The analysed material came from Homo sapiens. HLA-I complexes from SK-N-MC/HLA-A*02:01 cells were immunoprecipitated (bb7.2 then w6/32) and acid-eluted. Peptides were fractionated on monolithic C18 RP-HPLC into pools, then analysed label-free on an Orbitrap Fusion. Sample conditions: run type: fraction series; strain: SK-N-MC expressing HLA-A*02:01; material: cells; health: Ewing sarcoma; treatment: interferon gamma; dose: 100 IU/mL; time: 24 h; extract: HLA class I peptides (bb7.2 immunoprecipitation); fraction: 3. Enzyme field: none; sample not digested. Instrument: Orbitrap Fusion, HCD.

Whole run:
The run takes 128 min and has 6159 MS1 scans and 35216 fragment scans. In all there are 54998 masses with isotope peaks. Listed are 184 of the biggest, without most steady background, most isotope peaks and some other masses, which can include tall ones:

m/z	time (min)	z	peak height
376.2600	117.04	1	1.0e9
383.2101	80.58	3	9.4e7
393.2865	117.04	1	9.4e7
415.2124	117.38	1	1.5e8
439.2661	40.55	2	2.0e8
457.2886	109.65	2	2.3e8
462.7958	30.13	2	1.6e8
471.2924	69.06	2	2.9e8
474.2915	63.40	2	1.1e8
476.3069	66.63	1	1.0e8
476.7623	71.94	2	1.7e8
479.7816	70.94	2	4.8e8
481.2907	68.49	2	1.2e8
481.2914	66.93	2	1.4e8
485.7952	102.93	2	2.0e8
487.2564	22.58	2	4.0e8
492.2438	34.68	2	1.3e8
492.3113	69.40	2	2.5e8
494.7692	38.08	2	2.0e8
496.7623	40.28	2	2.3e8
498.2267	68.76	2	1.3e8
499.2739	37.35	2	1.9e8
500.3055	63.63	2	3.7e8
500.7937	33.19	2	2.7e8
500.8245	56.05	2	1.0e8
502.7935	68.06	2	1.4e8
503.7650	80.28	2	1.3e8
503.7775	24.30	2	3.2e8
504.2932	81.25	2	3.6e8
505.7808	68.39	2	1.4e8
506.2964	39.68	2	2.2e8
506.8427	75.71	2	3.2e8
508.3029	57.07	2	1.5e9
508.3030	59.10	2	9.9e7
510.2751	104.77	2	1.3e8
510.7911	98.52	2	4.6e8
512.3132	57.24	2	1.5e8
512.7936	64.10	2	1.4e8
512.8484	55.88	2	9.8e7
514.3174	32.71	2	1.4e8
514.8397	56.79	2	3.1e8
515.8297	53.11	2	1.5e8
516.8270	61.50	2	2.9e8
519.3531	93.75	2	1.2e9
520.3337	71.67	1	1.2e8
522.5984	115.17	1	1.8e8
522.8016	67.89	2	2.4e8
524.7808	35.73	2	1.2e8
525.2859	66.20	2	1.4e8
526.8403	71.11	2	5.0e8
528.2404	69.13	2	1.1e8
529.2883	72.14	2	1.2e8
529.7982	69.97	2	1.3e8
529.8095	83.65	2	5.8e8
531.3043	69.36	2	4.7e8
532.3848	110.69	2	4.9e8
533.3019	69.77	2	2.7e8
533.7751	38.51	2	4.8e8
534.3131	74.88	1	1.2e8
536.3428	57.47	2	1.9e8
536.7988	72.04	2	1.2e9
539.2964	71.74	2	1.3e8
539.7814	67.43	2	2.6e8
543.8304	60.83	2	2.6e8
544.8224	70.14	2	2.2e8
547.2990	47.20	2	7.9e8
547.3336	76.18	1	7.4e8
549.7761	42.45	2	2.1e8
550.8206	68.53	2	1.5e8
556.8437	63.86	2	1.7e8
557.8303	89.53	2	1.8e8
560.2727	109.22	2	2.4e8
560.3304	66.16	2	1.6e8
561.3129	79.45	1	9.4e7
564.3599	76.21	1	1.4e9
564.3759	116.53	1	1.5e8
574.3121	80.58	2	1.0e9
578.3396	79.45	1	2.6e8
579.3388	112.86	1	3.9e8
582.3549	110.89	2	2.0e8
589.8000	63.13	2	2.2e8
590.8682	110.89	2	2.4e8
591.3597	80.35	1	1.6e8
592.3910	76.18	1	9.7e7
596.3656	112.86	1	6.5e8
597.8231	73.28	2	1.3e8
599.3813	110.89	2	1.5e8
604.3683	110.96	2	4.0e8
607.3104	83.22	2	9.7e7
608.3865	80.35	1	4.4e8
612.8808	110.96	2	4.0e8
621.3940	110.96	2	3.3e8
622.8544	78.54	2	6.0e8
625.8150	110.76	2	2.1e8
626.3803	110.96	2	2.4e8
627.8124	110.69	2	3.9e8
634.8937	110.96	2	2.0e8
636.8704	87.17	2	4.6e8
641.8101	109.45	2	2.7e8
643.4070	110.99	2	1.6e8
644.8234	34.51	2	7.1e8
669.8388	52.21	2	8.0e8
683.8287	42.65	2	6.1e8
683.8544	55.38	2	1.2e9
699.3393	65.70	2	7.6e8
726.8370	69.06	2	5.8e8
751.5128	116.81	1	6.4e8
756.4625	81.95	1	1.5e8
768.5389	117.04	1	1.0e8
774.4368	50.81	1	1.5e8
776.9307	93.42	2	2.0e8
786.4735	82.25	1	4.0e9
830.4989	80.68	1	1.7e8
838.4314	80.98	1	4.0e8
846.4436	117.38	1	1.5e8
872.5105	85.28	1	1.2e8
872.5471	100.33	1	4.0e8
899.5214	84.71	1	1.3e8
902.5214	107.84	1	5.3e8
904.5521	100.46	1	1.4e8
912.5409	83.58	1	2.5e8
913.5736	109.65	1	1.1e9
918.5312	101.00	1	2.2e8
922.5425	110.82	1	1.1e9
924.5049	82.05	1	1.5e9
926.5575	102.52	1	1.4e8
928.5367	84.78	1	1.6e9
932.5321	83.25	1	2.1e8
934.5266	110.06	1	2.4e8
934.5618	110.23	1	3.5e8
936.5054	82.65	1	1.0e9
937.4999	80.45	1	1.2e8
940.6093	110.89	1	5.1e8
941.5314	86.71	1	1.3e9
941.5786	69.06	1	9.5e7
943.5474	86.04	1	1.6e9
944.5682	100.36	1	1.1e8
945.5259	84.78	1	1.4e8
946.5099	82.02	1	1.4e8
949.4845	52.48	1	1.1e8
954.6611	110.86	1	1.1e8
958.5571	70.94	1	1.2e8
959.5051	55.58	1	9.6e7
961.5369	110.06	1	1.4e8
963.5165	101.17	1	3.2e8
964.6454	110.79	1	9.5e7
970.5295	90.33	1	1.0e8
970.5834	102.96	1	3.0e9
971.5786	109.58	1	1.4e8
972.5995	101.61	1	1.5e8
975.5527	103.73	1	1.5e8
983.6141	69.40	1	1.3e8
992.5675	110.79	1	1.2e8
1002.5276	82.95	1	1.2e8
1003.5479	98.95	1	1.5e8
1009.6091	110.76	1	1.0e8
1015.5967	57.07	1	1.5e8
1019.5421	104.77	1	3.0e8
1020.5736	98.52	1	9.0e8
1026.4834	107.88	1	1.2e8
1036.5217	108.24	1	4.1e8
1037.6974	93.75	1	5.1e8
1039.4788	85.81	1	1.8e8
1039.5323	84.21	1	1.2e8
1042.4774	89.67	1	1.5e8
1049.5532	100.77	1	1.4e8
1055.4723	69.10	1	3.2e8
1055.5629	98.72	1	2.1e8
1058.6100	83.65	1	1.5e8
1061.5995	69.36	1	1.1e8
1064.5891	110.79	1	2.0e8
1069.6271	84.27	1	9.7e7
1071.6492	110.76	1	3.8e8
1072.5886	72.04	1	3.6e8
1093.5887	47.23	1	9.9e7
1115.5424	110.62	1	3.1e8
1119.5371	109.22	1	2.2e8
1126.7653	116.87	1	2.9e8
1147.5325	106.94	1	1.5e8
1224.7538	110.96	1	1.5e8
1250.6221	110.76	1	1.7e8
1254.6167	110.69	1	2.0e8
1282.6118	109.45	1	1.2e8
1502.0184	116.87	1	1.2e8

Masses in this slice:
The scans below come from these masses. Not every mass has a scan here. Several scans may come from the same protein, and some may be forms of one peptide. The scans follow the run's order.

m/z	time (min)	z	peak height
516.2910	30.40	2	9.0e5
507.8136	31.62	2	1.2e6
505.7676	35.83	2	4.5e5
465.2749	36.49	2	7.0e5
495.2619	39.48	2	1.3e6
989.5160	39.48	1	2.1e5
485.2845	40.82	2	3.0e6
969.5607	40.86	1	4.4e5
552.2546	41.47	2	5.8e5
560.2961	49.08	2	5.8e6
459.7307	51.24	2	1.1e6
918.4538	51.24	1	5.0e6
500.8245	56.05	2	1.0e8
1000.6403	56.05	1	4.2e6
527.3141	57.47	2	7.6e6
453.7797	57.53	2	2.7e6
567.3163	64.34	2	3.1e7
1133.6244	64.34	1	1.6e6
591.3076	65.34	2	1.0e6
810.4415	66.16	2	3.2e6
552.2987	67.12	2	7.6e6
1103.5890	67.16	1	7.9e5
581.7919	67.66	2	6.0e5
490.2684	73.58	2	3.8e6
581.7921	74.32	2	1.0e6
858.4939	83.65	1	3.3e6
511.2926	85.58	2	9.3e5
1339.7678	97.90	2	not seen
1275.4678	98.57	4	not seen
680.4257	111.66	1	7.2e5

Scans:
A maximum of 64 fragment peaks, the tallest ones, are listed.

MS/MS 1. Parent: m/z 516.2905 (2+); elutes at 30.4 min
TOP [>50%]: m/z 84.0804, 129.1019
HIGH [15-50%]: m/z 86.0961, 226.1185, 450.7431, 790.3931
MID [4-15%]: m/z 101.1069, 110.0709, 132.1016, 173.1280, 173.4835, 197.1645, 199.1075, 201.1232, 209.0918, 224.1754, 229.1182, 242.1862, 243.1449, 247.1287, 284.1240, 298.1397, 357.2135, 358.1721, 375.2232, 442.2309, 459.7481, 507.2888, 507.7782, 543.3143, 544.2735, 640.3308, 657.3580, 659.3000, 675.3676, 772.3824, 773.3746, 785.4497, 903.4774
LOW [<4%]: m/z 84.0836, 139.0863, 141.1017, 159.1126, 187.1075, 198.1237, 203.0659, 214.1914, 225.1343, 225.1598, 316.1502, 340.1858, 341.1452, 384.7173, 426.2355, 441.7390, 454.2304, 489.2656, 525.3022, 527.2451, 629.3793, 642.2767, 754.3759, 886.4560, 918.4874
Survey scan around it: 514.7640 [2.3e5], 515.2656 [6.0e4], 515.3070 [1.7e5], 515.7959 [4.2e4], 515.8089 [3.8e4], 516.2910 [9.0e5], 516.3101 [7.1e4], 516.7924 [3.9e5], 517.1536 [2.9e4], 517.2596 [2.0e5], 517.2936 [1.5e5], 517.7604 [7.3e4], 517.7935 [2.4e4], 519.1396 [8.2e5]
Ion assignments: 84.0804 (Imm-K-NH3) | 86.0961 (Imm-L/I) | 101.1069 (a1) | 132.1016 (y1) | 214.1914 (a2) | 224.1754 (b2-H2O) | 225.1598 (b2-NH3) | 229.1182 (y2-H2O) | 242.1862 (b2) | 247.1287 (y2) | 298.1397 (LDS-H2O internal) | 316.1502 (LDS internal) | 340.1858 (b3-NH3) | 357.2135 (b3) | 358.1721 (NKD internal) | 375.2232 (y3) | 384.7173 (b7-NH3^2+) | 426.2355 (b4-H2O) | 441.7390 (b8-H2O^2+) | 442.2309 (b8-NH3^2+) | 450.7431 (b8^2+) | 489.2656 (y4) | 507.2888 (precursor-H2O^2+) | 507.7782 (precursor-NH3^2+) | 525.3022 (b5-H2O) | 543.3143 (b5) | 640.3308 (b6-NH3) | 657.3580 (b6) | 675.3676 (y6) | 772.3824 (y7-H2O) | 773.3746 (y7-NH3) | 785.4497 (b7) | 790.3931 (y7) | 886.4560 (y8-NH3) | 903.4774 (y8)
Shortlist:
#1 KLDSVNKDL: confident, 99%
Protein: Structural maintenance of chromosomes flexible hinge domain-containing protein 1 (SMCHD1, A6NHR9)

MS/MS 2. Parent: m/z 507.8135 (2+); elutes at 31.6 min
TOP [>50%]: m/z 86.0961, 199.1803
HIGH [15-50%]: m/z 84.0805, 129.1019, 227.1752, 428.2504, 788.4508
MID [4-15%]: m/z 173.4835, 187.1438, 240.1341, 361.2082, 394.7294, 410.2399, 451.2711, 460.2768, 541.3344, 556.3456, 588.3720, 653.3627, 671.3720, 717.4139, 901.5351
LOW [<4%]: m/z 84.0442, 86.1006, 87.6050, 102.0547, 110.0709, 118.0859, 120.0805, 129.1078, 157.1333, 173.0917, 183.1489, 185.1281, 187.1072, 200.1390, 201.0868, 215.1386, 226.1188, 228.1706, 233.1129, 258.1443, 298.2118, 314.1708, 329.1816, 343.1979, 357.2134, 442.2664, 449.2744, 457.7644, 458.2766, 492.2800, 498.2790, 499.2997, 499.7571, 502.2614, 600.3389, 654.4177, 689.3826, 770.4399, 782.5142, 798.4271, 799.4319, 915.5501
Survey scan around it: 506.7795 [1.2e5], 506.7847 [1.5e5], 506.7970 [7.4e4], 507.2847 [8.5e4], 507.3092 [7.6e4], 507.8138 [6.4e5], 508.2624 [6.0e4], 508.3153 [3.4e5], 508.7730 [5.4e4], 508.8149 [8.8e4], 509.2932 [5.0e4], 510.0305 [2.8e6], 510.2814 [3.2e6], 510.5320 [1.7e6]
Ion assignments: 84.0442 (Imm-E-H2O) | 84.0805 (Imm-K-NH3) | 86.0961 (Imm-L/I) | 102.0547 (Imm-E) | 118.0859 (y1) | 157.1333 (IA-CO internal) | 173.0917 (AE-CO internal) | 185.1281 (IA internal) | 199.1803 (a2) | 201.0868 (AE internal) | 227.1752 (b2) | 228.1706 (KV internal) | 233.1129 (y2) | 240.1341 (EK-H2O internal) | 258.1443 (EK internal) | 298.2118 (b3) | 314.1708 (IAE internal) | 329.1816 (AEK internal) | 343.1979 (y3-H2O) | 357.2134 (EKV internal) | 361.2082 (y3) | 394.7294 (y7^2+) | 428.2504 (AEKV internal) | 442.2664 (y4-H2O) | 449.2744 (b8^2+) | 451.2711 (y8^2+) | 460.2768 (y4) | 499.2997 (precursor-NH3^2+) | 588.3720 (y5) | 654.4177 (b6) | 717.4139 (y6) | 770.4399 (y7-H2O) | 782.5142 (b7) | 788.4508 (y7) | 901.5351 (y8)
Shortlist:
#1 IIAEKVKDV: confident, 99%
Protein: Protein Jade-3 (JADE3, Q92613)

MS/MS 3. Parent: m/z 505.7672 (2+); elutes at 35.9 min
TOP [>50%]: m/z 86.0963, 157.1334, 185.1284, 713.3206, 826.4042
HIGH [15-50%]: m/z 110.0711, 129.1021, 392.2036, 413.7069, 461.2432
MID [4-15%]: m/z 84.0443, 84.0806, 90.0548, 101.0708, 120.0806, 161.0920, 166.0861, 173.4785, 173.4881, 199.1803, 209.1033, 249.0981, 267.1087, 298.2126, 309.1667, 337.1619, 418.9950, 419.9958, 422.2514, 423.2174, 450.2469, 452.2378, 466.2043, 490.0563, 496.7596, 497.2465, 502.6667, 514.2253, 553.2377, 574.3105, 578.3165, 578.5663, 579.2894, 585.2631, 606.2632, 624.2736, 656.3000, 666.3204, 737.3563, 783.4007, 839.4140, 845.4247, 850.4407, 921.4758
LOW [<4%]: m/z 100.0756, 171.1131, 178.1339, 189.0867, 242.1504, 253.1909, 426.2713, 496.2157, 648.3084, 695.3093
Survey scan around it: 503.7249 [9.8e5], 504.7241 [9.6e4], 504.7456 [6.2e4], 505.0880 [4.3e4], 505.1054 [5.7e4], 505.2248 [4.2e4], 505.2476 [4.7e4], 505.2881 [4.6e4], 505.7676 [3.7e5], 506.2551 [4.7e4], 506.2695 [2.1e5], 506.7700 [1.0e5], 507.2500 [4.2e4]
Ion assignments: 84.0443 (Imm-E-H2O) | 86.0963 (Imm-L/I) | 90.0548 (y1) | 110.0711 (Imm-H) | 157.1334 (a2) | 161.0920 (y2) | 171.1131 (LG internal) | 185.1284 (b2) | 209.1033 (AH internal) | 242.1504 (LGA internal) | 249.0981 (HE-H2O internal) | 267.1087 (HE internal) | 298.2126 (b3) | 337.1619 (GAAH internal) | 413.7069 (y9^2+) | 426.2713 (b5) | 452.2378 (b10-H2O^2+) | 461.2432 (b10^2+) | 496.2157 (y5-H2O) | 496.7596 (precursor-H2O^2+) | 514.2253 (y5) | 585.2631 (y6) | 656.3000 (y7) | 695.3093 (y8-H2O) | 713.3206 (y8) | 826.4042 (y9) | 850.4407 (b9) | 921.4758 (b10)
Shortlist:
#1 ALLGAAHESAA: confident, 99%
Protein: Porimin (TMEM123, Q8N131)

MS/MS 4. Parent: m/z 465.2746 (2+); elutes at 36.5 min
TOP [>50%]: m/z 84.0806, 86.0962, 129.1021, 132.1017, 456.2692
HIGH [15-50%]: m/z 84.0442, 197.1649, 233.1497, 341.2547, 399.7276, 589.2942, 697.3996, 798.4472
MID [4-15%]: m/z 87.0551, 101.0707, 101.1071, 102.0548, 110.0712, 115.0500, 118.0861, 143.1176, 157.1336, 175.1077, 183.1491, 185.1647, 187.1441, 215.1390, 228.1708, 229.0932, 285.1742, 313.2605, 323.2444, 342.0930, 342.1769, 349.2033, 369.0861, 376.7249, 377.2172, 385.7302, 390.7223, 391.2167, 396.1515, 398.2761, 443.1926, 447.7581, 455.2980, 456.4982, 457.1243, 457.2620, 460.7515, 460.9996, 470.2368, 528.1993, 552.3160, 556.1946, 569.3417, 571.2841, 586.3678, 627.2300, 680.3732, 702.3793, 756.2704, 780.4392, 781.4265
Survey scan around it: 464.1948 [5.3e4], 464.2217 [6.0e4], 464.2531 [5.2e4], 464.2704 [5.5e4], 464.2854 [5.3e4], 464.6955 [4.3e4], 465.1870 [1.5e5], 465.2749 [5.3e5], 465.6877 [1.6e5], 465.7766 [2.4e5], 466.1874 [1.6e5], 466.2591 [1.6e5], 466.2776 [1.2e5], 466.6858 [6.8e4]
Ion assignments: 84.0442 (Imm-Q-NH3) | 84.0806 (Imm-K-NH3) | 86.0962 (Imm-L/I) | 87.0551 (Imm-N) | 101.0707 (Imm-Q) | 101.1071 (a1) | 115.0500 (GG internal) | 132.1017 (y1) | 215.1390 (y2-H2O) | 228.1708 (b2) | 229.0932 (GGN internal) | 233.1497 (y2) | 285.1742 (b6^2+) | 313.2605 (a3) | 323.2444 (b3-H2O) | 341.2547 (b3) | 342.1769 (LGGN internal) | 349.2033 (b7^2+) | 390.7223 (b8-H2O^2+) | 391.2167 (b8-NH3^2+) | 398.2761 (b4) | 399.7276 (b8^2+) | 455.2980 (b5) | 456.2692 (precursor-H2O^2+) | 552.3160 (b6-NH3) | 569.3417 (b6) | 571.2841 (y6-H2O) | 589.2942 (y6) | 680.3732 (b7-NH3) | 697.3996 (b7) | 702.3793 (y7) | 780.4392 (b8-H2O) | 781.4265 (b8-NH3) | 798.4472 (b8)
Shortlist:
#1 KVLGGNQTL: confident, 99%
Protein: Nucleoporin p54 (NUP54, Q7Z3B4)

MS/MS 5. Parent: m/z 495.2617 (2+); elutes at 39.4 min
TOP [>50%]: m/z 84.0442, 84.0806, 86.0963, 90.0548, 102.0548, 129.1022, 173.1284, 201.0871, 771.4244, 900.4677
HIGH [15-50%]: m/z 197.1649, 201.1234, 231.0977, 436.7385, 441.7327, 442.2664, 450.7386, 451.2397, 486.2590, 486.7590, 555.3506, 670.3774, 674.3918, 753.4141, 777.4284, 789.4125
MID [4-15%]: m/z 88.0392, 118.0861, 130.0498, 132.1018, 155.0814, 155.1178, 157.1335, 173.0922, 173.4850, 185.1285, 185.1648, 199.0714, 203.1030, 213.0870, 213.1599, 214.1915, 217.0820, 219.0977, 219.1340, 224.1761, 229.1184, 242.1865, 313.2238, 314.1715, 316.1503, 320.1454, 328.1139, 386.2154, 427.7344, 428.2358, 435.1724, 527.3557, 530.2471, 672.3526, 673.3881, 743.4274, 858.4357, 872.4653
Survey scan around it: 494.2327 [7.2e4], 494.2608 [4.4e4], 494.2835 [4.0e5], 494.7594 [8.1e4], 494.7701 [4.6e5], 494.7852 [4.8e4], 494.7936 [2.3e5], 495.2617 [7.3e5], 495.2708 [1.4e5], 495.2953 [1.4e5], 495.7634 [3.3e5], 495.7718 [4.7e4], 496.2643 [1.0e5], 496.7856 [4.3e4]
Ion assignments: 84.0442 (Imm-E-H2O) | 84.0806 (Imm-K-NH3) | 86.0963 (Imm-L/I) | 88.0392 (Imm-D) | 90.0548 (y1) | 102.0548 (Imm-E) | 157.1335 (IA-CO internal) | 185.1285 (IA internal) | 199.0714 (DT-H2O internal) | 201.0871 (y2-H2O) | 201.1234 (LD-CO internal) | 203.1030 (TE-CO internal) | 213.0870 (TE-H2O internal) | 214.1915 (a2) | 217.0820 (DT internal) | 219.0977 (y2) | 224.1761 (b2-H2O) | 229.1184 (LD internal) | 231.0977 (TE internal) | 242.1865 (b2) | 313.2238 (b3) | 314.1715 (IAE internal) | 320.1454 (y3) | 386.2154 (b7^2+) | 435.1724 (y4) | 441.7327 (b8-H2O^2+) | 442.2664 (b4) | 450.7386 (b8^2+) | 451.2397 (b8^2+ 13C) | 486.2590 (precursor-H2O^2+) | 486.7590 (precursor-H2O^2+ 13C) | 527.3557 (a5) | 530.2471 (y5-H2O) | 555.3506 (b5) | 670.3774 (b6) | 743.4274 (a7) | 753.4141 (b7-H2O) | 771.4244 (b7) | 900.4677 (b8)
Shortlist:
#1 KIAELDTEA: confident, 99%
Protein: Chromodomain-helicase-DNA-binding protein 6 (CHD6, Q8TD26)

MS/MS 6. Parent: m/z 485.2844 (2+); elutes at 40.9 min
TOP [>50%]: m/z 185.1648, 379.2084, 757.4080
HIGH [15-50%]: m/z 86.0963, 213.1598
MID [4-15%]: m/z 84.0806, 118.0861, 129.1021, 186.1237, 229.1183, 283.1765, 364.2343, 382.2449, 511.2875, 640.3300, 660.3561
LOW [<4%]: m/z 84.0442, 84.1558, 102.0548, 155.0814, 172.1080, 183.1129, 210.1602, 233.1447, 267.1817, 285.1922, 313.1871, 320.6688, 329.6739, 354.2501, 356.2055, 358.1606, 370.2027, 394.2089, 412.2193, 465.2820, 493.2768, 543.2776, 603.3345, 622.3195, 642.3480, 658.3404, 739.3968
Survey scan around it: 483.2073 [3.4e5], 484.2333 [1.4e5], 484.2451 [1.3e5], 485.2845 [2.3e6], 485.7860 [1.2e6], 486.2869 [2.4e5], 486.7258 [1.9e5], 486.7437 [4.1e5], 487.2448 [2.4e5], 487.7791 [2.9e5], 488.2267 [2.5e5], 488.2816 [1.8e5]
Ion assignments: 84.0442 (Imm-E-H2O) | 84.0806 (Imm-K-NH3) | 86.0963 (Imm-L/I) | 102.0548 (Imm-E) | 118.0861 (y1) | 155.0814 (PG internal) | 185.1648 (a2) | 186.1237 (GK internal) | 213.1598 (b2) | 229.1183 (y2-H2O) | 283.1765 (PGK internal) | 285.1922 (GKV internal) | 358.1606 (y3-H2O) | 370.2027 (y7-H2O^2+) | 379.2084 (y7^2+) | 382.2449 (PGKV internal) | 511.2875 (PGKVE internal) | 603.3345 (y5) | 640.3300 (PGKVEE internal) | 642.3480 (y6-H2O) | 660.3561 (y6) | 739.3968 (y7-H2O) | 757.4080 (y7)
Shortlist:
#1 VIPGKVEEV: confident, 99%
Protein: Histone-arginine methyltransferase CARM1 (CARM1, Q86X55)

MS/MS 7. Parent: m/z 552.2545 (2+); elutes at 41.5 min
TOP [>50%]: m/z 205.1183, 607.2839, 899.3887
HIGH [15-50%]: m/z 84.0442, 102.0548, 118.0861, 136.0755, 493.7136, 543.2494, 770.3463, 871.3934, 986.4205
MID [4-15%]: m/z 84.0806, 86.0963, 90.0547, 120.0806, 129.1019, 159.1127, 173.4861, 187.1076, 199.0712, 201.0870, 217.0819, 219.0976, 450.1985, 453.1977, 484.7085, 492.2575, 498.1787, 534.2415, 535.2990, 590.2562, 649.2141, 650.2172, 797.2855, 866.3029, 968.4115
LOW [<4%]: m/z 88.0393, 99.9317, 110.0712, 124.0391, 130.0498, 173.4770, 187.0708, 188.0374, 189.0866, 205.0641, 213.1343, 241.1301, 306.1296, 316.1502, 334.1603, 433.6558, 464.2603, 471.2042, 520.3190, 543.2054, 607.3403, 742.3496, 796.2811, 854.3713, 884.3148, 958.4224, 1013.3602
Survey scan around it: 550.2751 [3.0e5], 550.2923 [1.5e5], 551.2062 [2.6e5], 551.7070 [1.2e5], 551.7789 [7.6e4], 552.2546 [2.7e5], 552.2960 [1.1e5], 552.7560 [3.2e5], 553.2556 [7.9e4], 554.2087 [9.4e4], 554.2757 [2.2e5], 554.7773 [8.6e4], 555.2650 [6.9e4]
Ion assignments: 84.0442 (Imm-E-H2O) | 88.0393 (Imm-D) | 102.0548 (Imm-E) | 118.0861 (y1) | 136.0755 (Imm-Y) | 187.0708 (AD internal) | 187.1076 (y2-H2O) | 189.0866 (ES-CO internal) | 199.0712 (ES-H2O internal) | 205.1183 (y2) | 217.0819 (ES internal) | 241.1301 (b2-NH3) | 316.1502 (y3-H2O) | 334.1603 (y3) | 450.1985 (b7^2+) | 464.2603 (a4) | 484.7085 (b8-H2O^2+) | 492.2575 (b4) | 493.7136 (b8^2+) | 543.2494 (precursor-H2O^2+) | 590.2562 (b5-NH3) | 607.2839 (b5) | 742.3496 (a6) | 770.3463 (b6) | 871.3934 (a7) | 899.3887 (b7) | 958.4224 (a8) | 968.4115 (b8-H2O) | 986.4205 (b8)
Shortlist:
#1 RTYADYESV: confident, 99%
Protein: Enhancer of rudimentary homolog (ERH, P84090)
Another precursor seems to contribute: GM(ox)EEGEFSEA (2+), giving 90.0547 (y1) | 205.0641 (b2) | 219.0976 (y2) | 306.1296 (y3) | 453.1977 (y4) | 649.2141 (b6) | 796.2811 (b7)

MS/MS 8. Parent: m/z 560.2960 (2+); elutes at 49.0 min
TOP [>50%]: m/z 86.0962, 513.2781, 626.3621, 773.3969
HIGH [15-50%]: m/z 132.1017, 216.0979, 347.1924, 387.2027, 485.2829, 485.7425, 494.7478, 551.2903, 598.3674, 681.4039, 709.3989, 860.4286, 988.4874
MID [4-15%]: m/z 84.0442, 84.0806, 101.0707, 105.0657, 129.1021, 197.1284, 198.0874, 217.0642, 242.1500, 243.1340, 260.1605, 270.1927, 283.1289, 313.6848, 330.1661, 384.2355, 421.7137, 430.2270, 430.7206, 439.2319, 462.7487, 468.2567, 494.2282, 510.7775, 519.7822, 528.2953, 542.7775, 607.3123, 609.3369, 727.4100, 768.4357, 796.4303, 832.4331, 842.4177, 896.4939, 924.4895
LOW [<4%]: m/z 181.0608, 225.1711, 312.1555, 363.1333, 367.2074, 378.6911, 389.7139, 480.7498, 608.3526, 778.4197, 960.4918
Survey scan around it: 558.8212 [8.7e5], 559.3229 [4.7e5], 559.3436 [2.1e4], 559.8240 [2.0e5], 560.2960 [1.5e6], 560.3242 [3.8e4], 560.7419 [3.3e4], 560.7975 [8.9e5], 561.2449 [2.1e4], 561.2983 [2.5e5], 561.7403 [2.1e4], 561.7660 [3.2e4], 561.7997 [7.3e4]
Ion assignments: 84.0442 (Imm-E-H2O) | 86.0962 (Imm-L/I) | 101.0707 (Imm-Q) | 132.1017 (y1) | 198.0874 (SQ-H2O internal) | 216.0979 (SQ internal) | 242.1500 (y2-H2O) | 243.1340 (y2-NH3) | 260.1605 (y2) | 270.1927 (b2) | 313.6848 (b5^2+) | 330.1661 (y3-NH3) | 347.1924 (y3) | 363.1333 (M(ox)SQ internal) | 367.2074 (b3-NH3) | 378.6911 (b6-NH3^2+) | 384.2355 (b3) | 387.2027 (b6^2+) | 421.7137 (b7-H2O^2+) | 430.2270 (y4-CH4SO) | 430.7206 (b7^2+) | 485.2829 (a4) | 485.7425 (b8-H2O^2+) | 494.2282 (y4) | 494.7478 (b8^2+) | 513.2781 (b4) | 528.2953 (precursor-CH4SO^2+) | 551.2903 (precursor-H2O^2+) | 598.3674 (a5) | 607.3123 (y5) | 608.3526 (b5-H2O) | 609.3369 (b5-NH3) | 626.3621 (b5) | 709.3989 (b6-CH4SO) | 773.3969 (b6) | 796.4303 (b7-CH4SO) | 832.4331 (a7) | 842.4177 (b7-H2O) | 860.4286 (b7) | 924.4895 (b8-CH4SO) | 960.4918 (a8) | 988.4874 (b8)
Shortlist:
#1 RLNELM(ox)SQI: confident, 99%
Protein: Nucleoporin p54 (NUP54, Q7Z3B4)

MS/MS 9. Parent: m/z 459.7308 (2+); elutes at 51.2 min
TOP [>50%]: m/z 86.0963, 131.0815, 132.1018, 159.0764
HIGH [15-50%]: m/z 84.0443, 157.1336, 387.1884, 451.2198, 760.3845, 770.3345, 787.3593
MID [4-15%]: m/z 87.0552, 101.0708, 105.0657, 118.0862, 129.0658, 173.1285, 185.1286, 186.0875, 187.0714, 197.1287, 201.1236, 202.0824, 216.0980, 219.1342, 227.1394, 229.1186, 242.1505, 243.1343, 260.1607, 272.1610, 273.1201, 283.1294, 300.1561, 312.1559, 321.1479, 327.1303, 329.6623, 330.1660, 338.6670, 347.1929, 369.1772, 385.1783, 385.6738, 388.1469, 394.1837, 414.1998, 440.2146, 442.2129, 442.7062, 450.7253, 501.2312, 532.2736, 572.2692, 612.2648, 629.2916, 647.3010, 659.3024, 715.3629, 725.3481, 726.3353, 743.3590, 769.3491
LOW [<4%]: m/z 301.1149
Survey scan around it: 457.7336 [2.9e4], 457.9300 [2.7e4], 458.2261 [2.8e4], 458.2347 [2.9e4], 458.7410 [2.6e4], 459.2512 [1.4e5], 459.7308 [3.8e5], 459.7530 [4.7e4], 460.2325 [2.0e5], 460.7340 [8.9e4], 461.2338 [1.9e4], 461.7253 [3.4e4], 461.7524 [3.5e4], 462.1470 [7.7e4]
Ion assignments: 84.0443 (Imm-Q-NH3) | 86.0963 (Imm-L/I) | 87.0552 (Imm-N) | 101.0708 (Imm-Q) | 131.0815 (a2) | 132.1018 (y1) | 157.1336 (AL-CO internal) | 159.0764 (b2) | 185.1286 (AL internal) | 186.0875 (AN internal) | 187.0714 (DA internal) | 201.1236 (LD-CO internal) | 202.0824 (NS internal) | 216.0980 (SQ internal) | 229.1186 (LD internal) | 242.1505 (y2-H2O) | 243.1343 (y2-NH3) | 260.1607 (y2) | 272.1610 (b3) | 273.1201 (ANS internal) | 300.1561 (ALD internal) | 301.1149 (DAN internal) | 330.1660 (y3-NH3) | 347.1929 (y3) | 369.1772 (b4-H2O) | 387.1884 (b4) | 388.1469 (DANS internal) | 414.1998 (LDAN internal) | 440.2146 (b5-H2O) | 450.7253 (precursor-H2O^2+) | 451.2198 (precursor-NH3^2+) | 532.2736 (y5) | 572.2692 (b6) | 629.2916 (y6-H2O) | 647.3010 (y6) | 659.3024 (b7) | 743.3590 (y7-NH3) | 760.3845 (y7) | 769.3491 (b8-H2O) | 770.3345 (b8-NH3) | 787.3593 (b8)
Shortlist:
#1 SALDANSQL: confident, 99%
Protein: Antigen peptide transporter 1 (TAP1, Q03518)

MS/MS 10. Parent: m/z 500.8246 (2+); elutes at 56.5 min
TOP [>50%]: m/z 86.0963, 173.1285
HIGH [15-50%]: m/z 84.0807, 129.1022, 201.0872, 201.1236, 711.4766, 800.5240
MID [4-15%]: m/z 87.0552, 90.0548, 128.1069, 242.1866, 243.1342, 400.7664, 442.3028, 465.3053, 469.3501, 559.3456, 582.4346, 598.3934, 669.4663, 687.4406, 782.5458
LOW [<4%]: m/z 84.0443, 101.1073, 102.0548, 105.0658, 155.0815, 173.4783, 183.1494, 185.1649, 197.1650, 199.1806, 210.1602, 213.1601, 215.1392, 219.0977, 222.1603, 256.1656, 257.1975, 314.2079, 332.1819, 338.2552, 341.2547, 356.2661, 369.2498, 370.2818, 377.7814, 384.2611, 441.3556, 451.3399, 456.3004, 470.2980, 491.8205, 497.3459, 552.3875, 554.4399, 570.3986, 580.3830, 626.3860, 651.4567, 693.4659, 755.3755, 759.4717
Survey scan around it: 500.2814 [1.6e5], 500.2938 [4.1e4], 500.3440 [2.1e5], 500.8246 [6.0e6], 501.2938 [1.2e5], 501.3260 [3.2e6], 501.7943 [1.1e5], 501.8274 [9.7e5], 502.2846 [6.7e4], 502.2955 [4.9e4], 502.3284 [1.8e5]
Ion assignments: 84.0443 (Imm-E-H2O) | 84.0807 (Imm-K-NH3) | 86.0963 (Imm-L/I) | 90.0548 (y1) | 101.1073 (Imm-K) | 102.0548 (Imm-E) | 173.1285 (a2) | 185.1649 (VL-CO internal) | 201.0872 (y2-H2O) | 201.1236 (b2) | 213.1601 (VL internal) | 215.1392 (LE-CO internal) | 219.0977 (y2) | 242.1866 (LK internal) | 243.1342 (LE internal) | 257.1975 (KK internal) | 314.2079 (b3) | 332.1819 (y3) | 341.2547 (KVL internal) | 356.2661 (KKV internal) | 370.2818 (LKK internal) | 400.7664 (y7^2+) | 442.3028 (b4) | 456.3004 (b8^2+) | 469.3501 (LKKV internal) | 470.2980 (KVLE internal) | 491.8205 (precursor-H2O^2+) | 552.3875 (b5-H2O) | 559.3456 (y5) | 570.3986 (b5) | 651.4567 (b6-H2O) | 669.4663 (b6) | 687.4406 (y6) | 782.5458 (b7) | 800.5240 (y7)
Shortlist:
#1 SILKKVLEA: confident, 99%
Protein: Proliferating cell nuclear antigen (PCNA, P12004)

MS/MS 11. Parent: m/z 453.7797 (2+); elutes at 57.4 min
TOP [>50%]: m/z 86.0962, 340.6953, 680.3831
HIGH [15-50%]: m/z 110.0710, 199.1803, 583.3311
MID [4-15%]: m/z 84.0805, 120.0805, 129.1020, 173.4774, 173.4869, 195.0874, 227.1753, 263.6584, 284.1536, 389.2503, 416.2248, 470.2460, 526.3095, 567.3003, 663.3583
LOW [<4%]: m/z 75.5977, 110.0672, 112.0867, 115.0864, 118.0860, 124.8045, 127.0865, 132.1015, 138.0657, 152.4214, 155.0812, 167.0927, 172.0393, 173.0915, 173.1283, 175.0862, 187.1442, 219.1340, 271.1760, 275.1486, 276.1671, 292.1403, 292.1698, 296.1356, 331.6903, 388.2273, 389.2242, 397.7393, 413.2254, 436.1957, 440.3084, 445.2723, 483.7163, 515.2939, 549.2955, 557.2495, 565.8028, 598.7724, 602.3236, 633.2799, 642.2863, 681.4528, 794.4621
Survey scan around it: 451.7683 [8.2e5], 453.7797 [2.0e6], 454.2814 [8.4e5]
Ion assignments: 86.0962 (Imm-L/I) | 110.0710 (Imm-H) | 112.0867 (Imm-R-NH3) | 127.0865 (PG-CO internal) | 132.1015 (y1) | 155.0812 (PG internal) | 167.0927 (GH-CO internal) | 195.0874 (GH internal) | 199.1803 (a2) | 227.1753 (b2) | 263.6584 (y4^2+) | 271.1760 (y2-NH3) | 292.1403 (PGH internal) | 292.1698 (y5^2+) | 296.1356 (GHT internal) | 331.6903 (y6-H2O^2+) | 340.6953 (y6^2+) | 389.2503 (y3) | 526.3095 (y4) | 583.3311 (y5) | 663.3583 (y6-NH3) | 680.3831 (y6)
Shortlist:
#1 LLPGHTRL: confident, 98%
Protein: T-complex protein 11-like protein 1 (TCP11L1, Q9NUJ3)

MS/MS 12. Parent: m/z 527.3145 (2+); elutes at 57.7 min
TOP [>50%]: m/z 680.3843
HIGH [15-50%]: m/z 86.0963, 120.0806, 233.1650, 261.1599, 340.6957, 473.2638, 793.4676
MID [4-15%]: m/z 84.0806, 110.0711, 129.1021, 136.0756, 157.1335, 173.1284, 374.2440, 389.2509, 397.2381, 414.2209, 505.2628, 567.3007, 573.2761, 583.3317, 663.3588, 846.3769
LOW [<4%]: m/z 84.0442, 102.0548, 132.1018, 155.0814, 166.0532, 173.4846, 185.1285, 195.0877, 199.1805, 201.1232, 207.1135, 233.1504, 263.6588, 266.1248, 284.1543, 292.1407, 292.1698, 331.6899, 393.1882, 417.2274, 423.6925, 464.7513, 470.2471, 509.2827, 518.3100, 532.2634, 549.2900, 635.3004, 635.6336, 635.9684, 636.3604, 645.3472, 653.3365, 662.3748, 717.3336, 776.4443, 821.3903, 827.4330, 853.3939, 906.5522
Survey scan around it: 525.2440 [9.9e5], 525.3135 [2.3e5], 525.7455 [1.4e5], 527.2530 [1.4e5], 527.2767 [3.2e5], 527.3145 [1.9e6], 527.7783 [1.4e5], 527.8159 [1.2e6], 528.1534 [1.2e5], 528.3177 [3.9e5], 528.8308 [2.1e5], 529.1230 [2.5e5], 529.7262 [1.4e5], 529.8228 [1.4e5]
Relative to scan 11, the neutral mass is about 147.07 Da heavier. Shared peaks include scan 11's y1, y3, y4^2+, y5, y5^2+, y6 and y6^2+. Shifted by that mass: scan 11's b2 to 374.2440 (b3 here).
Ion assignments: 86.0963 (Imm-L/I) | 110.0711 (Imm-H) | 120.0806 (Imm-F) | 132.1018 (y1) | 155.0814 (PG internal) | 195.0877 (GH internal) | 233.1650 (a2) | 261.1599 (b2) | 263.6588 (y4^2+) | 292.1407 (PGH internal) | 292.1698 (y5^2+) | 331.6899 (y6-H2O^2+) | 340.6957 (y6^2+) | 374.2440 (b3) | 389.2509 (y3) | 393.1882 (PGHT internal) | 397.2381 (y7^2+) | 509.2827 (y4-NH3) | 518.3100 (precursor-H2O^2+) | 549.2900 (PGHTR internal) | 583.3317 (y5) | 662.3748 (y6-H2O) | 663.3588 (y6-NH3) | 680.3843 (y6) | 776.4443 (y7-NH3) | 793.4676 (y7) | 906.5522 (y8)
Shortlist:
#1 FLLPGHTRL: confident, 99%
Protein: T-complex protein 11-like protein 1 (TCP11L1, Q9NUJ3)

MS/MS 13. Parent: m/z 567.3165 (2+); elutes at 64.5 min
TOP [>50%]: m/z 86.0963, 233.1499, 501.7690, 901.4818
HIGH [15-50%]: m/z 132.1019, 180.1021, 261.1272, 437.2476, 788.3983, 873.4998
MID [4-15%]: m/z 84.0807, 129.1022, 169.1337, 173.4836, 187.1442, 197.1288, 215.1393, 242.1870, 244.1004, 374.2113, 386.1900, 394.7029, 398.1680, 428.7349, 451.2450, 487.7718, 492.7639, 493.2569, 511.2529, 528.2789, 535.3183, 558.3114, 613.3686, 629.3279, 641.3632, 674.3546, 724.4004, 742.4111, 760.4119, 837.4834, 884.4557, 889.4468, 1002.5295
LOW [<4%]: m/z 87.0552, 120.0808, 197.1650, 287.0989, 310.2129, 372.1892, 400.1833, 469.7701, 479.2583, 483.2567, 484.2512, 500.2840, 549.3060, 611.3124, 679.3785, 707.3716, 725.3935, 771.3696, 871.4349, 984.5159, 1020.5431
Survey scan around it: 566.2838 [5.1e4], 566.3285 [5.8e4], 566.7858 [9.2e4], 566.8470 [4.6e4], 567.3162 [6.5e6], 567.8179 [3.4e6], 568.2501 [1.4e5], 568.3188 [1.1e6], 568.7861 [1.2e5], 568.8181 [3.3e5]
Ion assignments: 84.0807 (Imm-K-NH3) | 86.0963 (Imm-L/I) | 87.0552 (Imm-N) | 132.1019 (y1) | 197.1288 (b2-CH4SO) | 215.1393 (y2-H2O) | 233.1499 (y2) | 242.1870 (LK internal) | 261.1272 (b2) | 287.0989 (GDN internal) | 310.2129 (b3-CH4SO) | 374.2113 (b3) | 386.1900 (b7-NH3^2+) | 394.7029 (b7^2+) | 400.1833 (GDNI internal) | 451.2450 (b8^2+) | 492.7639 (b9-H2O^2+) | 493.2569 (b9-NH3^2+) | 501.7690 (b9^2+) | 535.3183 (precursor-CH4SO^2+) | 558.3114 (precursor-H2O^2+) | 674.3546 (b6) | 724.4004 (b7-CH4SO) | 742.4111 (y7-H2O) | 771.3696 (b7-NH3) | 788.3983 (b7) | 837.4834 (b8-CH4SO) | 873.4998 (y8) | 884.4557 (b8-NH3) | 901.4818 (b8) | 984.5159 (b9-H2O) | 1002.5295 (b9) | 1020.5431 (y9)
Shortlist:
#1 IM(ox)LKGDNITL: confident, 99%
Protein: Small nuclear ribonucleoprotein E (SNRPE, P62304)

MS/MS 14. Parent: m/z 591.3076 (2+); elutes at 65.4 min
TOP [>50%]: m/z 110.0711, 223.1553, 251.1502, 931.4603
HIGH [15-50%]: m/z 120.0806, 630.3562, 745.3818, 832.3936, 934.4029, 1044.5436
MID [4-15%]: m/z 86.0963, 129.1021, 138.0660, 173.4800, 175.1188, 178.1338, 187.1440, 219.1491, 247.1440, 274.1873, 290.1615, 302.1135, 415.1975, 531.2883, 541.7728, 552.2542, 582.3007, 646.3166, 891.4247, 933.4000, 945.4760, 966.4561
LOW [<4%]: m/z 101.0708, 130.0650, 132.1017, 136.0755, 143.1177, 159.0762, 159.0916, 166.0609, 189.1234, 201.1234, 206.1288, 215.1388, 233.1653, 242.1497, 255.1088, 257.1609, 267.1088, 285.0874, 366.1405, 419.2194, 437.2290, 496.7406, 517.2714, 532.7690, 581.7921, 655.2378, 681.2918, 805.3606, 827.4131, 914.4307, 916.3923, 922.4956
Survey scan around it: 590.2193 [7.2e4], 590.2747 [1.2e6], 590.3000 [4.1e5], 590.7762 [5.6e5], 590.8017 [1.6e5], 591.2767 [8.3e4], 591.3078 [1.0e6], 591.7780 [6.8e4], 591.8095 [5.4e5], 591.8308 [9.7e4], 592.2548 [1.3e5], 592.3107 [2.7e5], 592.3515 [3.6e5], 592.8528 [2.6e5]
Ion assignments: 86.0963 (Imm-L/I) | 101.0708 (Imm-Q) | 110.0711 (Imm-H) | 159.0916 (Imm-W) | 223.1553 (a2) | 242.1497 (LQ internal) | 251.1502 (b2) | 257.1609 (y2-NH3) | 274.1873 (y2) | 302.1135 (WD internal) | 415.1975 (LWD internal) | 419.2194 (b3-H2O) | 437.2290 (b3) | 517.2714 (y4) | 532.7690 (b8^2+) | 552.2542 (b4) | 582.3007 (precursor-H2O^2+) | 630.3562 (y5) | 745.3818 (y6) | 914.4307 (y7-NH3) | 931.4603 (y7) | 1044.5436 (y8)
Shortlist:
#1 HLWDLQDRV: confident, 99%
Protein: WD repeat-containing protein 26 (WDR26, Q9H7D7)

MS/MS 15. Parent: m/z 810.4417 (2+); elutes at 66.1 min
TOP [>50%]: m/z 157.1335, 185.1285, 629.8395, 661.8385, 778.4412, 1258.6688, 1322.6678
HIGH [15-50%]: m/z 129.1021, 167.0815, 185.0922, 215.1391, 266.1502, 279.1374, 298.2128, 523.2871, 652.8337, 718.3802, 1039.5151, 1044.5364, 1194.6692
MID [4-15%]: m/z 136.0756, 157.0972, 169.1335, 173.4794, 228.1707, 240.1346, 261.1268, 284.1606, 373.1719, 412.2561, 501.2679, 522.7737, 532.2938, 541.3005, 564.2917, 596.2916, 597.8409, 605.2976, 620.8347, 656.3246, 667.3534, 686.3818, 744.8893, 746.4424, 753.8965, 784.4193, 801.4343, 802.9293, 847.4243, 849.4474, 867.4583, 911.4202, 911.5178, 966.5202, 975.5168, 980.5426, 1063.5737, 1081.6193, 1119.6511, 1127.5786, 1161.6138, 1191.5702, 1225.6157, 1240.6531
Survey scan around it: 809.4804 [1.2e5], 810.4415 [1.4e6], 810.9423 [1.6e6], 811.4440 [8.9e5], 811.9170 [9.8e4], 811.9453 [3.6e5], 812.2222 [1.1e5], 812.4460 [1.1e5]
Ion assignments: no ion series assigned
Shortlist: none found

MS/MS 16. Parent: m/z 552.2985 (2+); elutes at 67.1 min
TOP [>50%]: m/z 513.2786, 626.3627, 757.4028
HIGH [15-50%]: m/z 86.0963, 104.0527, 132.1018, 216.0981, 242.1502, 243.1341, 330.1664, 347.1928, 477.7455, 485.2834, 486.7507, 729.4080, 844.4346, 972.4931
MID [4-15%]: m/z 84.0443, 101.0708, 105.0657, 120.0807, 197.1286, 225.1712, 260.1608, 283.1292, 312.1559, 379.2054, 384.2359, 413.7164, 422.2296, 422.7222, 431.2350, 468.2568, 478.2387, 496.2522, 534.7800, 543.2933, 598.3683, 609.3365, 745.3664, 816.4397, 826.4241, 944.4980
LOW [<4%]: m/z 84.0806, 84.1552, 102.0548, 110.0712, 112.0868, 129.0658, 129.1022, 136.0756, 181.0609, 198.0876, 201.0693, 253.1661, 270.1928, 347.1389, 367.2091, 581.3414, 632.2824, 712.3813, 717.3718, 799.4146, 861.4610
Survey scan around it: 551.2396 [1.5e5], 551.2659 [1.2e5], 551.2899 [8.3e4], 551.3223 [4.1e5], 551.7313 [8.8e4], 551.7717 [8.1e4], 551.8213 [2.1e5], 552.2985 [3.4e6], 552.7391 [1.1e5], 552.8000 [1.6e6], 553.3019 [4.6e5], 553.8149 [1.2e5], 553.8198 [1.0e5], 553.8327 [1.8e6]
Compared with scan 8, this peptide measures about 16.00 Da lighter. The peaks in common include that scan's b2, b3, b4, b5, y1, y2 and y3. Shifted by that mass, divided by the ion's charge: scan 8's b6 to 757.4028, b6^2+ to 379.2054, b7 to 844.4346, b7^2+ to 422.7222, b8 to 972.4931.
Ion assignments: 84.0443 (Imm-E-H2O) | 86.0963 (Imm-L/I) | 101.0708 (Imm-Q) | 102.0548 (Imm-E) | 104.0527 (Imm-M) | 112.0868 (Imm-R-NH3) | 132.1018 (y1) | 198.0876 (SQ-H2O internal) | 216.0981 (SQ internal) | 242.1502 (y2-H2O) | 243.1341 (y2-NH3) | 253.1661 (b2-NH3) | 260.1608 (y2) | 270.1928 (b2) | 330.1664 (y3-NH3) | 347.1389 (MSQ internal) | 347.1928 (y3) | 367.2091 (b3-NH3) | 379.2054 (b6^2+) | 384.2359 (b3) | 413.7164 (b7-H2O^2+) | 422.7222 (b7^2+) | 477.7455 (b8-H2O^2+) | 478.2387 (y4) | 485.2834 (a4) | 486.7507 (b8^2+) | 496.2522 (b4-NH3) | 513.2786 (b4) | 543.2933 (precursor-H2O^2+) | 598.3683 (a5) | 609.3365 (b5-NH3) | 626.3627 (b5) | 729.4080 (a6) | 757.4028 (b6) | 816.4397 (a7) | 826.4241 (b7-H2O) | 844.4346 (b7) | 944.4980 (a8) | 972.4931 (b8)
Shortlist:
#1 RLNELMSQI: confident, 99%
Protein: Nucleoporin p54 (NUP54, Q7Z3B4)

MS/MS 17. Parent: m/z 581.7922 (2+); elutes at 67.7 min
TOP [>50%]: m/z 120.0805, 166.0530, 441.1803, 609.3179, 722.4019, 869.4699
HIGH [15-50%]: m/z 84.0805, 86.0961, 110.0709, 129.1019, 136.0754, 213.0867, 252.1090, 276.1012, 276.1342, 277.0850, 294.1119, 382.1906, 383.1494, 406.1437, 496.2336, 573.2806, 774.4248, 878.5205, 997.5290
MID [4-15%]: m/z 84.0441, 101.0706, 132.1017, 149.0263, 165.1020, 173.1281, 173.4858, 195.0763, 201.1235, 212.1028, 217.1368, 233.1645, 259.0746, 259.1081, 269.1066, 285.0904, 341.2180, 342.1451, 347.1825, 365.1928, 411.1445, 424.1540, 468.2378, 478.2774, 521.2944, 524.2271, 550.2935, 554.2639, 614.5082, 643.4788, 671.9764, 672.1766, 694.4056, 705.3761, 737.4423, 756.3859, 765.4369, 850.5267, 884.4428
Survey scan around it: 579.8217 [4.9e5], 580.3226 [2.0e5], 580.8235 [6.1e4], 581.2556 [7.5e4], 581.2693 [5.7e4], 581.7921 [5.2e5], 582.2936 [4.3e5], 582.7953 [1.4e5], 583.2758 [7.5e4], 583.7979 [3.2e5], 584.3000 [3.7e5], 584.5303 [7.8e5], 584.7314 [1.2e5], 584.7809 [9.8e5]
Ion assignments: 84.0441 (Imm-Q-NH3) | 86.0961 (Imm-L/I) | 101.0706 (Imm-Q) | 110.0709 (Imm-H) | 120.0805 (Imm-F) | 166.0530 (y1) | 217.1368 (a2) | 252.1090 (HN internal) | 269.1066 (MH internal) | 276.1012 (y2-H2O) | 276.1342 (FQ internal) | 277.0850 (y2-NH3) | 294.1119 (y2) | 341.2180 (NLI internal) | 365.1928 (HNL internal) | 382.1906 (b3) | 383.1494 (MHN internal) | 424.1540 (y3-NH3) | 441.1803 (y3) | 468.2378 (a4) | 478.2774 (HNLI internal) | 496.2336 (b4) | 554.2639 (y4) | 573.2806 (precursor-NH3^2+) | 609.3179 (b5) | 694.4056 (a6) | 705.3761 (b6-NH3) | 722.4019 (b6) | 869.4699 (b7) | 997.5290 (b8)
Shortlist:
#1 IMHNLIFQM(ox): confident, 99%
Protein: Structural maintenance of chromosomes flexible hinge domain-containing protein 1 (SMCHD1, A6NHR9)

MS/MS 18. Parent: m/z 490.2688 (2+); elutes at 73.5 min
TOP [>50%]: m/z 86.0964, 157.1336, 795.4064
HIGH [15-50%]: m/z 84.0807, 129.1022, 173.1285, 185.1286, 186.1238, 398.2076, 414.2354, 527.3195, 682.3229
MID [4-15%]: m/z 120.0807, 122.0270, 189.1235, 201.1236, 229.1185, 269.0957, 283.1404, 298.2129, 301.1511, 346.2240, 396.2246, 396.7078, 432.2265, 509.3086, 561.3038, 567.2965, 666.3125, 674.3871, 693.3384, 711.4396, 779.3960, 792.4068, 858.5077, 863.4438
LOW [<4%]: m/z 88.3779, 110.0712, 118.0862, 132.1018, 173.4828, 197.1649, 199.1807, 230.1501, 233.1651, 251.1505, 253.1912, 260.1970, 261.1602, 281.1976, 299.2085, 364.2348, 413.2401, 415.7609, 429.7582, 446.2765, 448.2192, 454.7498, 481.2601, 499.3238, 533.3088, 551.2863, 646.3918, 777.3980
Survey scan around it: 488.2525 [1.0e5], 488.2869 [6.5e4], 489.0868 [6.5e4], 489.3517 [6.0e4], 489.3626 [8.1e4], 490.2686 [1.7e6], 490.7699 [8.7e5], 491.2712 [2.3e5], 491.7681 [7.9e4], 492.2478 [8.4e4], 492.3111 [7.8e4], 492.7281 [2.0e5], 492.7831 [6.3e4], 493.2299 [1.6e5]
Ion assignments: 84.0807 (Imm-K-NH3) | 86.0964 (Imm-L/I) | 120.0807 (Imm-F) | 122.0270 (y1) | 157.1336 (a2) | 185.1286 (b2) | 186.1238 (GK internal) | 201.1236 (ID-CO internal) | 229.1185 (ID internal) | 233.1651 (IF-CO internal) | 261.1602 (IF internal) | 269.0957 (y2) | 298.2129 (b3) | 299.2085 (GKI internal) | 301.1511 (DGK internal) | 398.2076 (y7^2+) | 413.2401 (b4) | 414.2354 (IDGK internal) | 429.7582 (b8^2+) | 446.2765 (GKIF internal) | 454.7498 (y8^2+) | 481.2601 (precursor-H2O^2+) | 567.2965 (y5) | 682.3229 (y6) | 711.4396 (b7) | 777.3980 (y7-H2O) | 795.4064 (y7) | 858.5077 (b8)
Shortlist:
#1 AIIDGKIFC: confident, 99%
Protein: Serine/threonine-protein phosphatase 4 catalytic subunit (PPP4C, P60510)
Another precursor seems to contribute: HLLPCEVAV (2+), giving 118.0862 (y1) | 189.1235 (y2) | 251.1505 (b2) | 364.2348 (b3) | 693.3384 (b6) | 792.4068 (b7) | 863.4438 (b8)

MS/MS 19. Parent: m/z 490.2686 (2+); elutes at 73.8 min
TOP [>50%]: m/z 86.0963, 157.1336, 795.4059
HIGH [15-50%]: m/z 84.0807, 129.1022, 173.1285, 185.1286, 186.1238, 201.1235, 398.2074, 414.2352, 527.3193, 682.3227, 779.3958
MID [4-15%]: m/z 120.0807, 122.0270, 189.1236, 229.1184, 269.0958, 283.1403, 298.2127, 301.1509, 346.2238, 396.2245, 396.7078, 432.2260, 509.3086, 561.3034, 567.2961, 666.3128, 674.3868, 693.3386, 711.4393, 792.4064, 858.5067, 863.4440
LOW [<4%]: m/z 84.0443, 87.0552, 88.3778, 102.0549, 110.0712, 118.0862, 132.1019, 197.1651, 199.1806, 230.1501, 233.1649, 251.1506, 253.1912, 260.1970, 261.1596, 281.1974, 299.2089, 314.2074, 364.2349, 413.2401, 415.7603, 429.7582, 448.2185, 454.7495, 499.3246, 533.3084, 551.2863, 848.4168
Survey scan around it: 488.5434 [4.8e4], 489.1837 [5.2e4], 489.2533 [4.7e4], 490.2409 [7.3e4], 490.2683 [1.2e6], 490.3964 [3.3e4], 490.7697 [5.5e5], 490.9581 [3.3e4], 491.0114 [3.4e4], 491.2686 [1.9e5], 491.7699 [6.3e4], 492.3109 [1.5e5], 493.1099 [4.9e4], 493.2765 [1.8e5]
The same precursor as scan 18 and at about the same time. The peaks in common include that scan's b8^2+, y1, y2, y5, y6, y7, y7^2+ and y8^2+.
Ion assignments: 84.0807 (Imm-K-NH3) | 86.0963 (Imm-L/I) | 120.0807 (Imm-F) | 122.0270 (y1) | 157.1336 (a2) | 185.1286 (b2) | 186.1238 (GK internal) | 229.1184 (ID internal) | 233.1649 (IF-CO internal) | 261.1596 (IF internal) | 269.0958 (y2) | 298.2127 (b3) | 299.2089 (GKI internal) | 301.1509 (DGK internal) | 398.2074 (y7^2+) | 413.2401 (b4) | 414.2352 (IDGK internal) | 429.7582 (b8^2+) | 454.7495 (y8^2+) | 567.2961 (y5) | 682.3227 (y6) | 711.4393 (b7) | 795.4059 (y7) | 858.5067 (b8)
Shortlist:
#1 AIIDGKIFC: confident, 99%
Protein: Serine/threonine-protein phosphatase 4 catalytic subunit (PPP4C, P60510)
Another precursor seems to contribute: SLLDSCTKL (2+), giving 132.1019 (y1) | 201.1235 (b2) | 260.1970 (y2) | 314.2074 (b3) | 551.2863 (y5) | 666.3128 (y6) | 779.3958 (y7) | 848.4168 (b8)

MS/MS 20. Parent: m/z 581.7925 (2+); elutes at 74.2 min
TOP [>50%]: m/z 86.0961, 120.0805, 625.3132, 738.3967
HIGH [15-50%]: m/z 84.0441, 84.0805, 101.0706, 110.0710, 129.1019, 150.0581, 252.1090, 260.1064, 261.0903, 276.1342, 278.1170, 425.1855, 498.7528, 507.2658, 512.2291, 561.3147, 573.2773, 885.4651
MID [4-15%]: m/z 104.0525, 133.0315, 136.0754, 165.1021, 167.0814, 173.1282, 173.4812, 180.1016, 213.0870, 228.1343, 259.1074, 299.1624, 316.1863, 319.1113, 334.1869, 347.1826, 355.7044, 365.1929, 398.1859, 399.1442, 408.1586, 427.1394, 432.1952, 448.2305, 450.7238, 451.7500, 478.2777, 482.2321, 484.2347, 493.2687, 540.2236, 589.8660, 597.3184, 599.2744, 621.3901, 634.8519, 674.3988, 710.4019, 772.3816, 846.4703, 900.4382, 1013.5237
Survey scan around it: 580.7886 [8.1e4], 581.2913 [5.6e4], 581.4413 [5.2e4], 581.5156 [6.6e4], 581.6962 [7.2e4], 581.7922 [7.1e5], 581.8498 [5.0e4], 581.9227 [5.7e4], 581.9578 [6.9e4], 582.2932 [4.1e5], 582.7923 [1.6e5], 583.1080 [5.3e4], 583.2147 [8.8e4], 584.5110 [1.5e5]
Ion assignments: 84.0441 (Imm-Q-NH3) | 86.0961 (Imm-L/I) | 101.0706 (Imm-Q) | 104.0525 (Imm-M) | 110.0710 (Imm-H) | 120.0805 (Imm-F) | 150.0581 (y1) | 228.1343 (NL internal) | 252.1090 (HN internal) | 260.1064 (y2-H2O) | 261.0903 (y2-NH3) | 276.1342 (FQ internal) | 278.1170 (y2) | 334.1869 (b3-CH4SO) | 365.1929 (HNL internal) | 398.1859 (b3) | 399.1442 (M(ox)HN internal) | 408.1586 (y3-NH3) | 425.1855 (y3) | 448.2305 (b4-CH4SO) | 478.2777 (HNLI internal) | 484.2347 (a4) | 498.7528 (b8-NH3^2+) | 507.2658 (b8^2+) | 512.2291 (b4) | 561.3147 (b5-CH4SO) | 573.2773 (precursor-NH3^2+) | 597.3184 (a5) | 625.3132 (b5) | 674.3988 (b6-CH4SO) | 710.4019 (a6) | 738.3967 (b6) | 885.4651 (b7) | 1013.5237 (b8)
Shortlist:
#1 IM(ox)HNLIFQM: confident, 99%
Protein: Structural maintenance of chromosomes flexible hinge domain-containing protein 1 (SMCHD1, A6NHR9)

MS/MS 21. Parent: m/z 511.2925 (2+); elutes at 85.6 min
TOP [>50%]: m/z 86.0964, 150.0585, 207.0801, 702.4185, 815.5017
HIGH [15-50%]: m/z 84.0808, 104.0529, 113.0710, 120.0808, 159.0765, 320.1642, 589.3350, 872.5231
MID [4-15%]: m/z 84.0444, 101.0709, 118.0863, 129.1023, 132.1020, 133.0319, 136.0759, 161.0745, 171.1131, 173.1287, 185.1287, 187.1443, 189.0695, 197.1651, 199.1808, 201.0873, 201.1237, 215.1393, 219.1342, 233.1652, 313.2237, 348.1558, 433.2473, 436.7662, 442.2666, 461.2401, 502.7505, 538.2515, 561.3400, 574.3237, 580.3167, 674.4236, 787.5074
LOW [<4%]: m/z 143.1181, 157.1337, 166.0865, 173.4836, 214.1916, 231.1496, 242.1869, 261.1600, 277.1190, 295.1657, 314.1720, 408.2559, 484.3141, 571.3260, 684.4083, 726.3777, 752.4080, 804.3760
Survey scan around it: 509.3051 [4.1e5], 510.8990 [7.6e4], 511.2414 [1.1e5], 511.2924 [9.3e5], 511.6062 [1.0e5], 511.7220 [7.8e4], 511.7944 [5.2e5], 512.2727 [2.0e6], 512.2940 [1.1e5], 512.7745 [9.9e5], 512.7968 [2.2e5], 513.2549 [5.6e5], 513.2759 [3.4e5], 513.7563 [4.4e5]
Ion assignments: 84.0444 (Imm-E-H2O) | 84.0808 (Imm-K-NH3) | 86.0964 (Imm-L/I) | 104.0529 (Imm-M) | 120.0808 (Imm-F) | 143.1181 (IG-CO internal) | 150.0585 (y1) | 157.1337 (LA-CO internal) | 171.1131 (IG internal) | 185.1287 (LA internal) | 189.0695 (y2-H2O) | 201.0873 (AE internal) | 207.0801 (y2) | 214.1916 (a2) | 233.1652 (FI-CO internal) | 242.1869 (b2) | 261.1600 (FI internal) | 277.1190 (EF internal) | 313.2237 (b3) | 314.1720 (LAE internal) | 320.1642 (y3) | 348.1558 (AEF internal) | 408.2559 (b7^2+) | 433.2473 (y4) | 436.7662 (b8^2+) | 442.2666 (b4) | 461.2401 (LAEF internal) | 561.3400 (a5) | 571.3260 (b5-H2O) | 580.3167 (y5) | 589.3350 (b5) | 674.4236 (a6) | 684.4083 (b6-H2O) | 702.4185 (b6) | 787.5074 (a7) | 815.5017 (b7) | 872.5231 (b8)
Shortlist:
#1 KLAEFIIGM: confident, 99%
Protein: T-complex protein 11-like protein 1 (TCP11L1, Q9NUJ3)

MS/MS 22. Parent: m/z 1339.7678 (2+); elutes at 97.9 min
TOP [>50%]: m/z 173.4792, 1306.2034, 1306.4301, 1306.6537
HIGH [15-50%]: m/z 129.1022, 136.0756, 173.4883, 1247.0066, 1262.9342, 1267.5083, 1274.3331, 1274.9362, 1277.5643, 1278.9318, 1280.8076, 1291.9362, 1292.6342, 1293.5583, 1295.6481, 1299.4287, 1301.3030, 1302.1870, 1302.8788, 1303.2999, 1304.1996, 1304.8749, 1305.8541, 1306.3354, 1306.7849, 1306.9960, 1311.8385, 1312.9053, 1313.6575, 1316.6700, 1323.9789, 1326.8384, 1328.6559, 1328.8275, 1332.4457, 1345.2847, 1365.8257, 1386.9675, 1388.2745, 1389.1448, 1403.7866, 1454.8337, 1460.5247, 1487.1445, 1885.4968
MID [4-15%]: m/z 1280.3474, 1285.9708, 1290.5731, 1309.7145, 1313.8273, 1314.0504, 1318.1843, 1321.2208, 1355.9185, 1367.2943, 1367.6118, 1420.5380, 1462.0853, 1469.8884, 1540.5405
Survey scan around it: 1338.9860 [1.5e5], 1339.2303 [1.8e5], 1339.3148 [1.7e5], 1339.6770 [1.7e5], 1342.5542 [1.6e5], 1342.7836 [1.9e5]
Ion assignments: no ion series assigned
Shortlist: not identified

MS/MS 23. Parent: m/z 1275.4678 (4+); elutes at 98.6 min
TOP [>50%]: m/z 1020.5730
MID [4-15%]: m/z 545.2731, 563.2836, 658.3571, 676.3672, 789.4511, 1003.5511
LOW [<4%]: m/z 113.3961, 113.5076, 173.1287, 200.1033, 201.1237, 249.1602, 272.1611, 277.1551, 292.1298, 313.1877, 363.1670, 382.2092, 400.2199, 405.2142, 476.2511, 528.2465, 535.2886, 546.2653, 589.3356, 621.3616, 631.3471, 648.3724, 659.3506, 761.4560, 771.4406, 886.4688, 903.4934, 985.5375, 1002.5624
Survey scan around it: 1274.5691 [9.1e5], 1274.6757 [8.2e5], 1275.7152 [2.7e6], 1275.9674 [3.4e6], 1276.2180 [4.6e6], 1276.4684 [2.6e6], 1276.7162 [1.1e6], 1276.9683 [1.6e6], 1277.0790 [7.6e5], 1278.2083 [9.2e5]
Ion assignments: no ion series assigned
Shortlist: none found

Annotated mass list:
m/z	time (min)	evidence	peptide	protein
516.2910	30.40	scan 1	KLDSVNKDL	SMCHD1
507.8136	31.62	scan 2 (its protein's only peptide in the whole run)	IIAEKVKDV	JADE3 (rests on one peptide)
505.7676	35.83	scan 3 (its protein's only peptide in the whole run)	ALLGAAHESAA	TMEM123 (rests on one peptide)
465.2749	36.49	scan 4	KVLGGNQTL	NUP54
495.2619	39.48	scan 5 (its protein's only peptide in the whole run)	KIAELDTEA	CHD6 (rests on one peptide)
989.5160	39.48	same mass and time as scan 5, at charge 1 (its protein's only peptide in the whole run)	KIAELDTEA	CHD6 (rests on one peptide)
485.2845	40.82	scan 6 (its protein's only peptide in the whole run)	VIPGKVEEV	CARM1 (rests on one peptide)
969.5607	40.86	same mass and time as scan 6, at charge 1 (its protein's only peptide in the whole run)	VIPGKVEEV	CARM1 (rests on one peptide)
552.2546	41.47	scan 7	RTYADYESV	ERH
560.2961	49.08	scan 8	RLNELM(ox)SQI	NUP54
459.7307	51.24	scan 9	SALDANSQL	TAP1
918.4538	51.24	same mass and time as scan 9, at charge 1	SALDANSQL	TAP1
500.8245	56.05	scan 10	SILKKVLEA	PCNA
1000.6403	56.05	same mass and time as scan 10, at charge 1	SILKKVLEA	PCNA
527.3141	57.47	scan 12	FLLPGHTRL	TCP11L1
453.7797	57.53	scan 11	LLPGHTRL	TCP11L1
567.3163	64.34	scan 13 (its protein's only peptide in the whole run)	IM(ox)LKGDNITL	SNRPE (rests on one peptide)
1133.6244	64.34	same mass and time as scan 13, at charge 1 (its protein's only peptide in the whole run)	IM(ox)LKGDNITL	SNRPE (rests on one peptide)
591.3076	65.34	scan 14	HLWDLQDRV	WDR26
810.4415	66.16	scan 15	no label	-
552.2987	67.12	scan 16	RLNELMSQI	NUP54
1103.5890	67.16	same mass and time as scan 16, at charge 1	RLNELMSQI	NUP54
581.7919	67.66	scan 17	IMHNLIFQM(ox)	SMCHD1
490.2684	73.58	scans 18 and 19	AIIDGKIFC	PPP4C
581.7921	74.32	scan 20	IM(ox)HNLIFQM	SMCHD1
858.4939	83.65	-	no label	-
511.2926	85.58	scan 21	KLAEFIIGM	TCP11L1
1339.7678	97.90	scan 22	no label	-
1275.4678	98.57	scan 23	no label	-
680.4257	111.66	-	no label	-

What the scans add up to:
- Scans 1, 17 and 20: 2 peptides of Structural maintenance of chromosomes flexible hinge domain-containing protein 1 (SMCHD1, A6NHR9). These scans cover residues 1065-1073 and 1918-1926 of its 2005 residues.
- Scans 4, 8 and 16: 2 peptides of Nucleoporin p54 (NUP54, Q7Z3B4). These scans cover residues 215-223 and 430-438 of its 507 residues.
- Scans 11, 12 and 21: 3 peptides of T-complex protein 11-like protein 1 (TCP11L1, Q9NUJ3). These scans cover residues 144-152 and 178-186 of its 509 residues.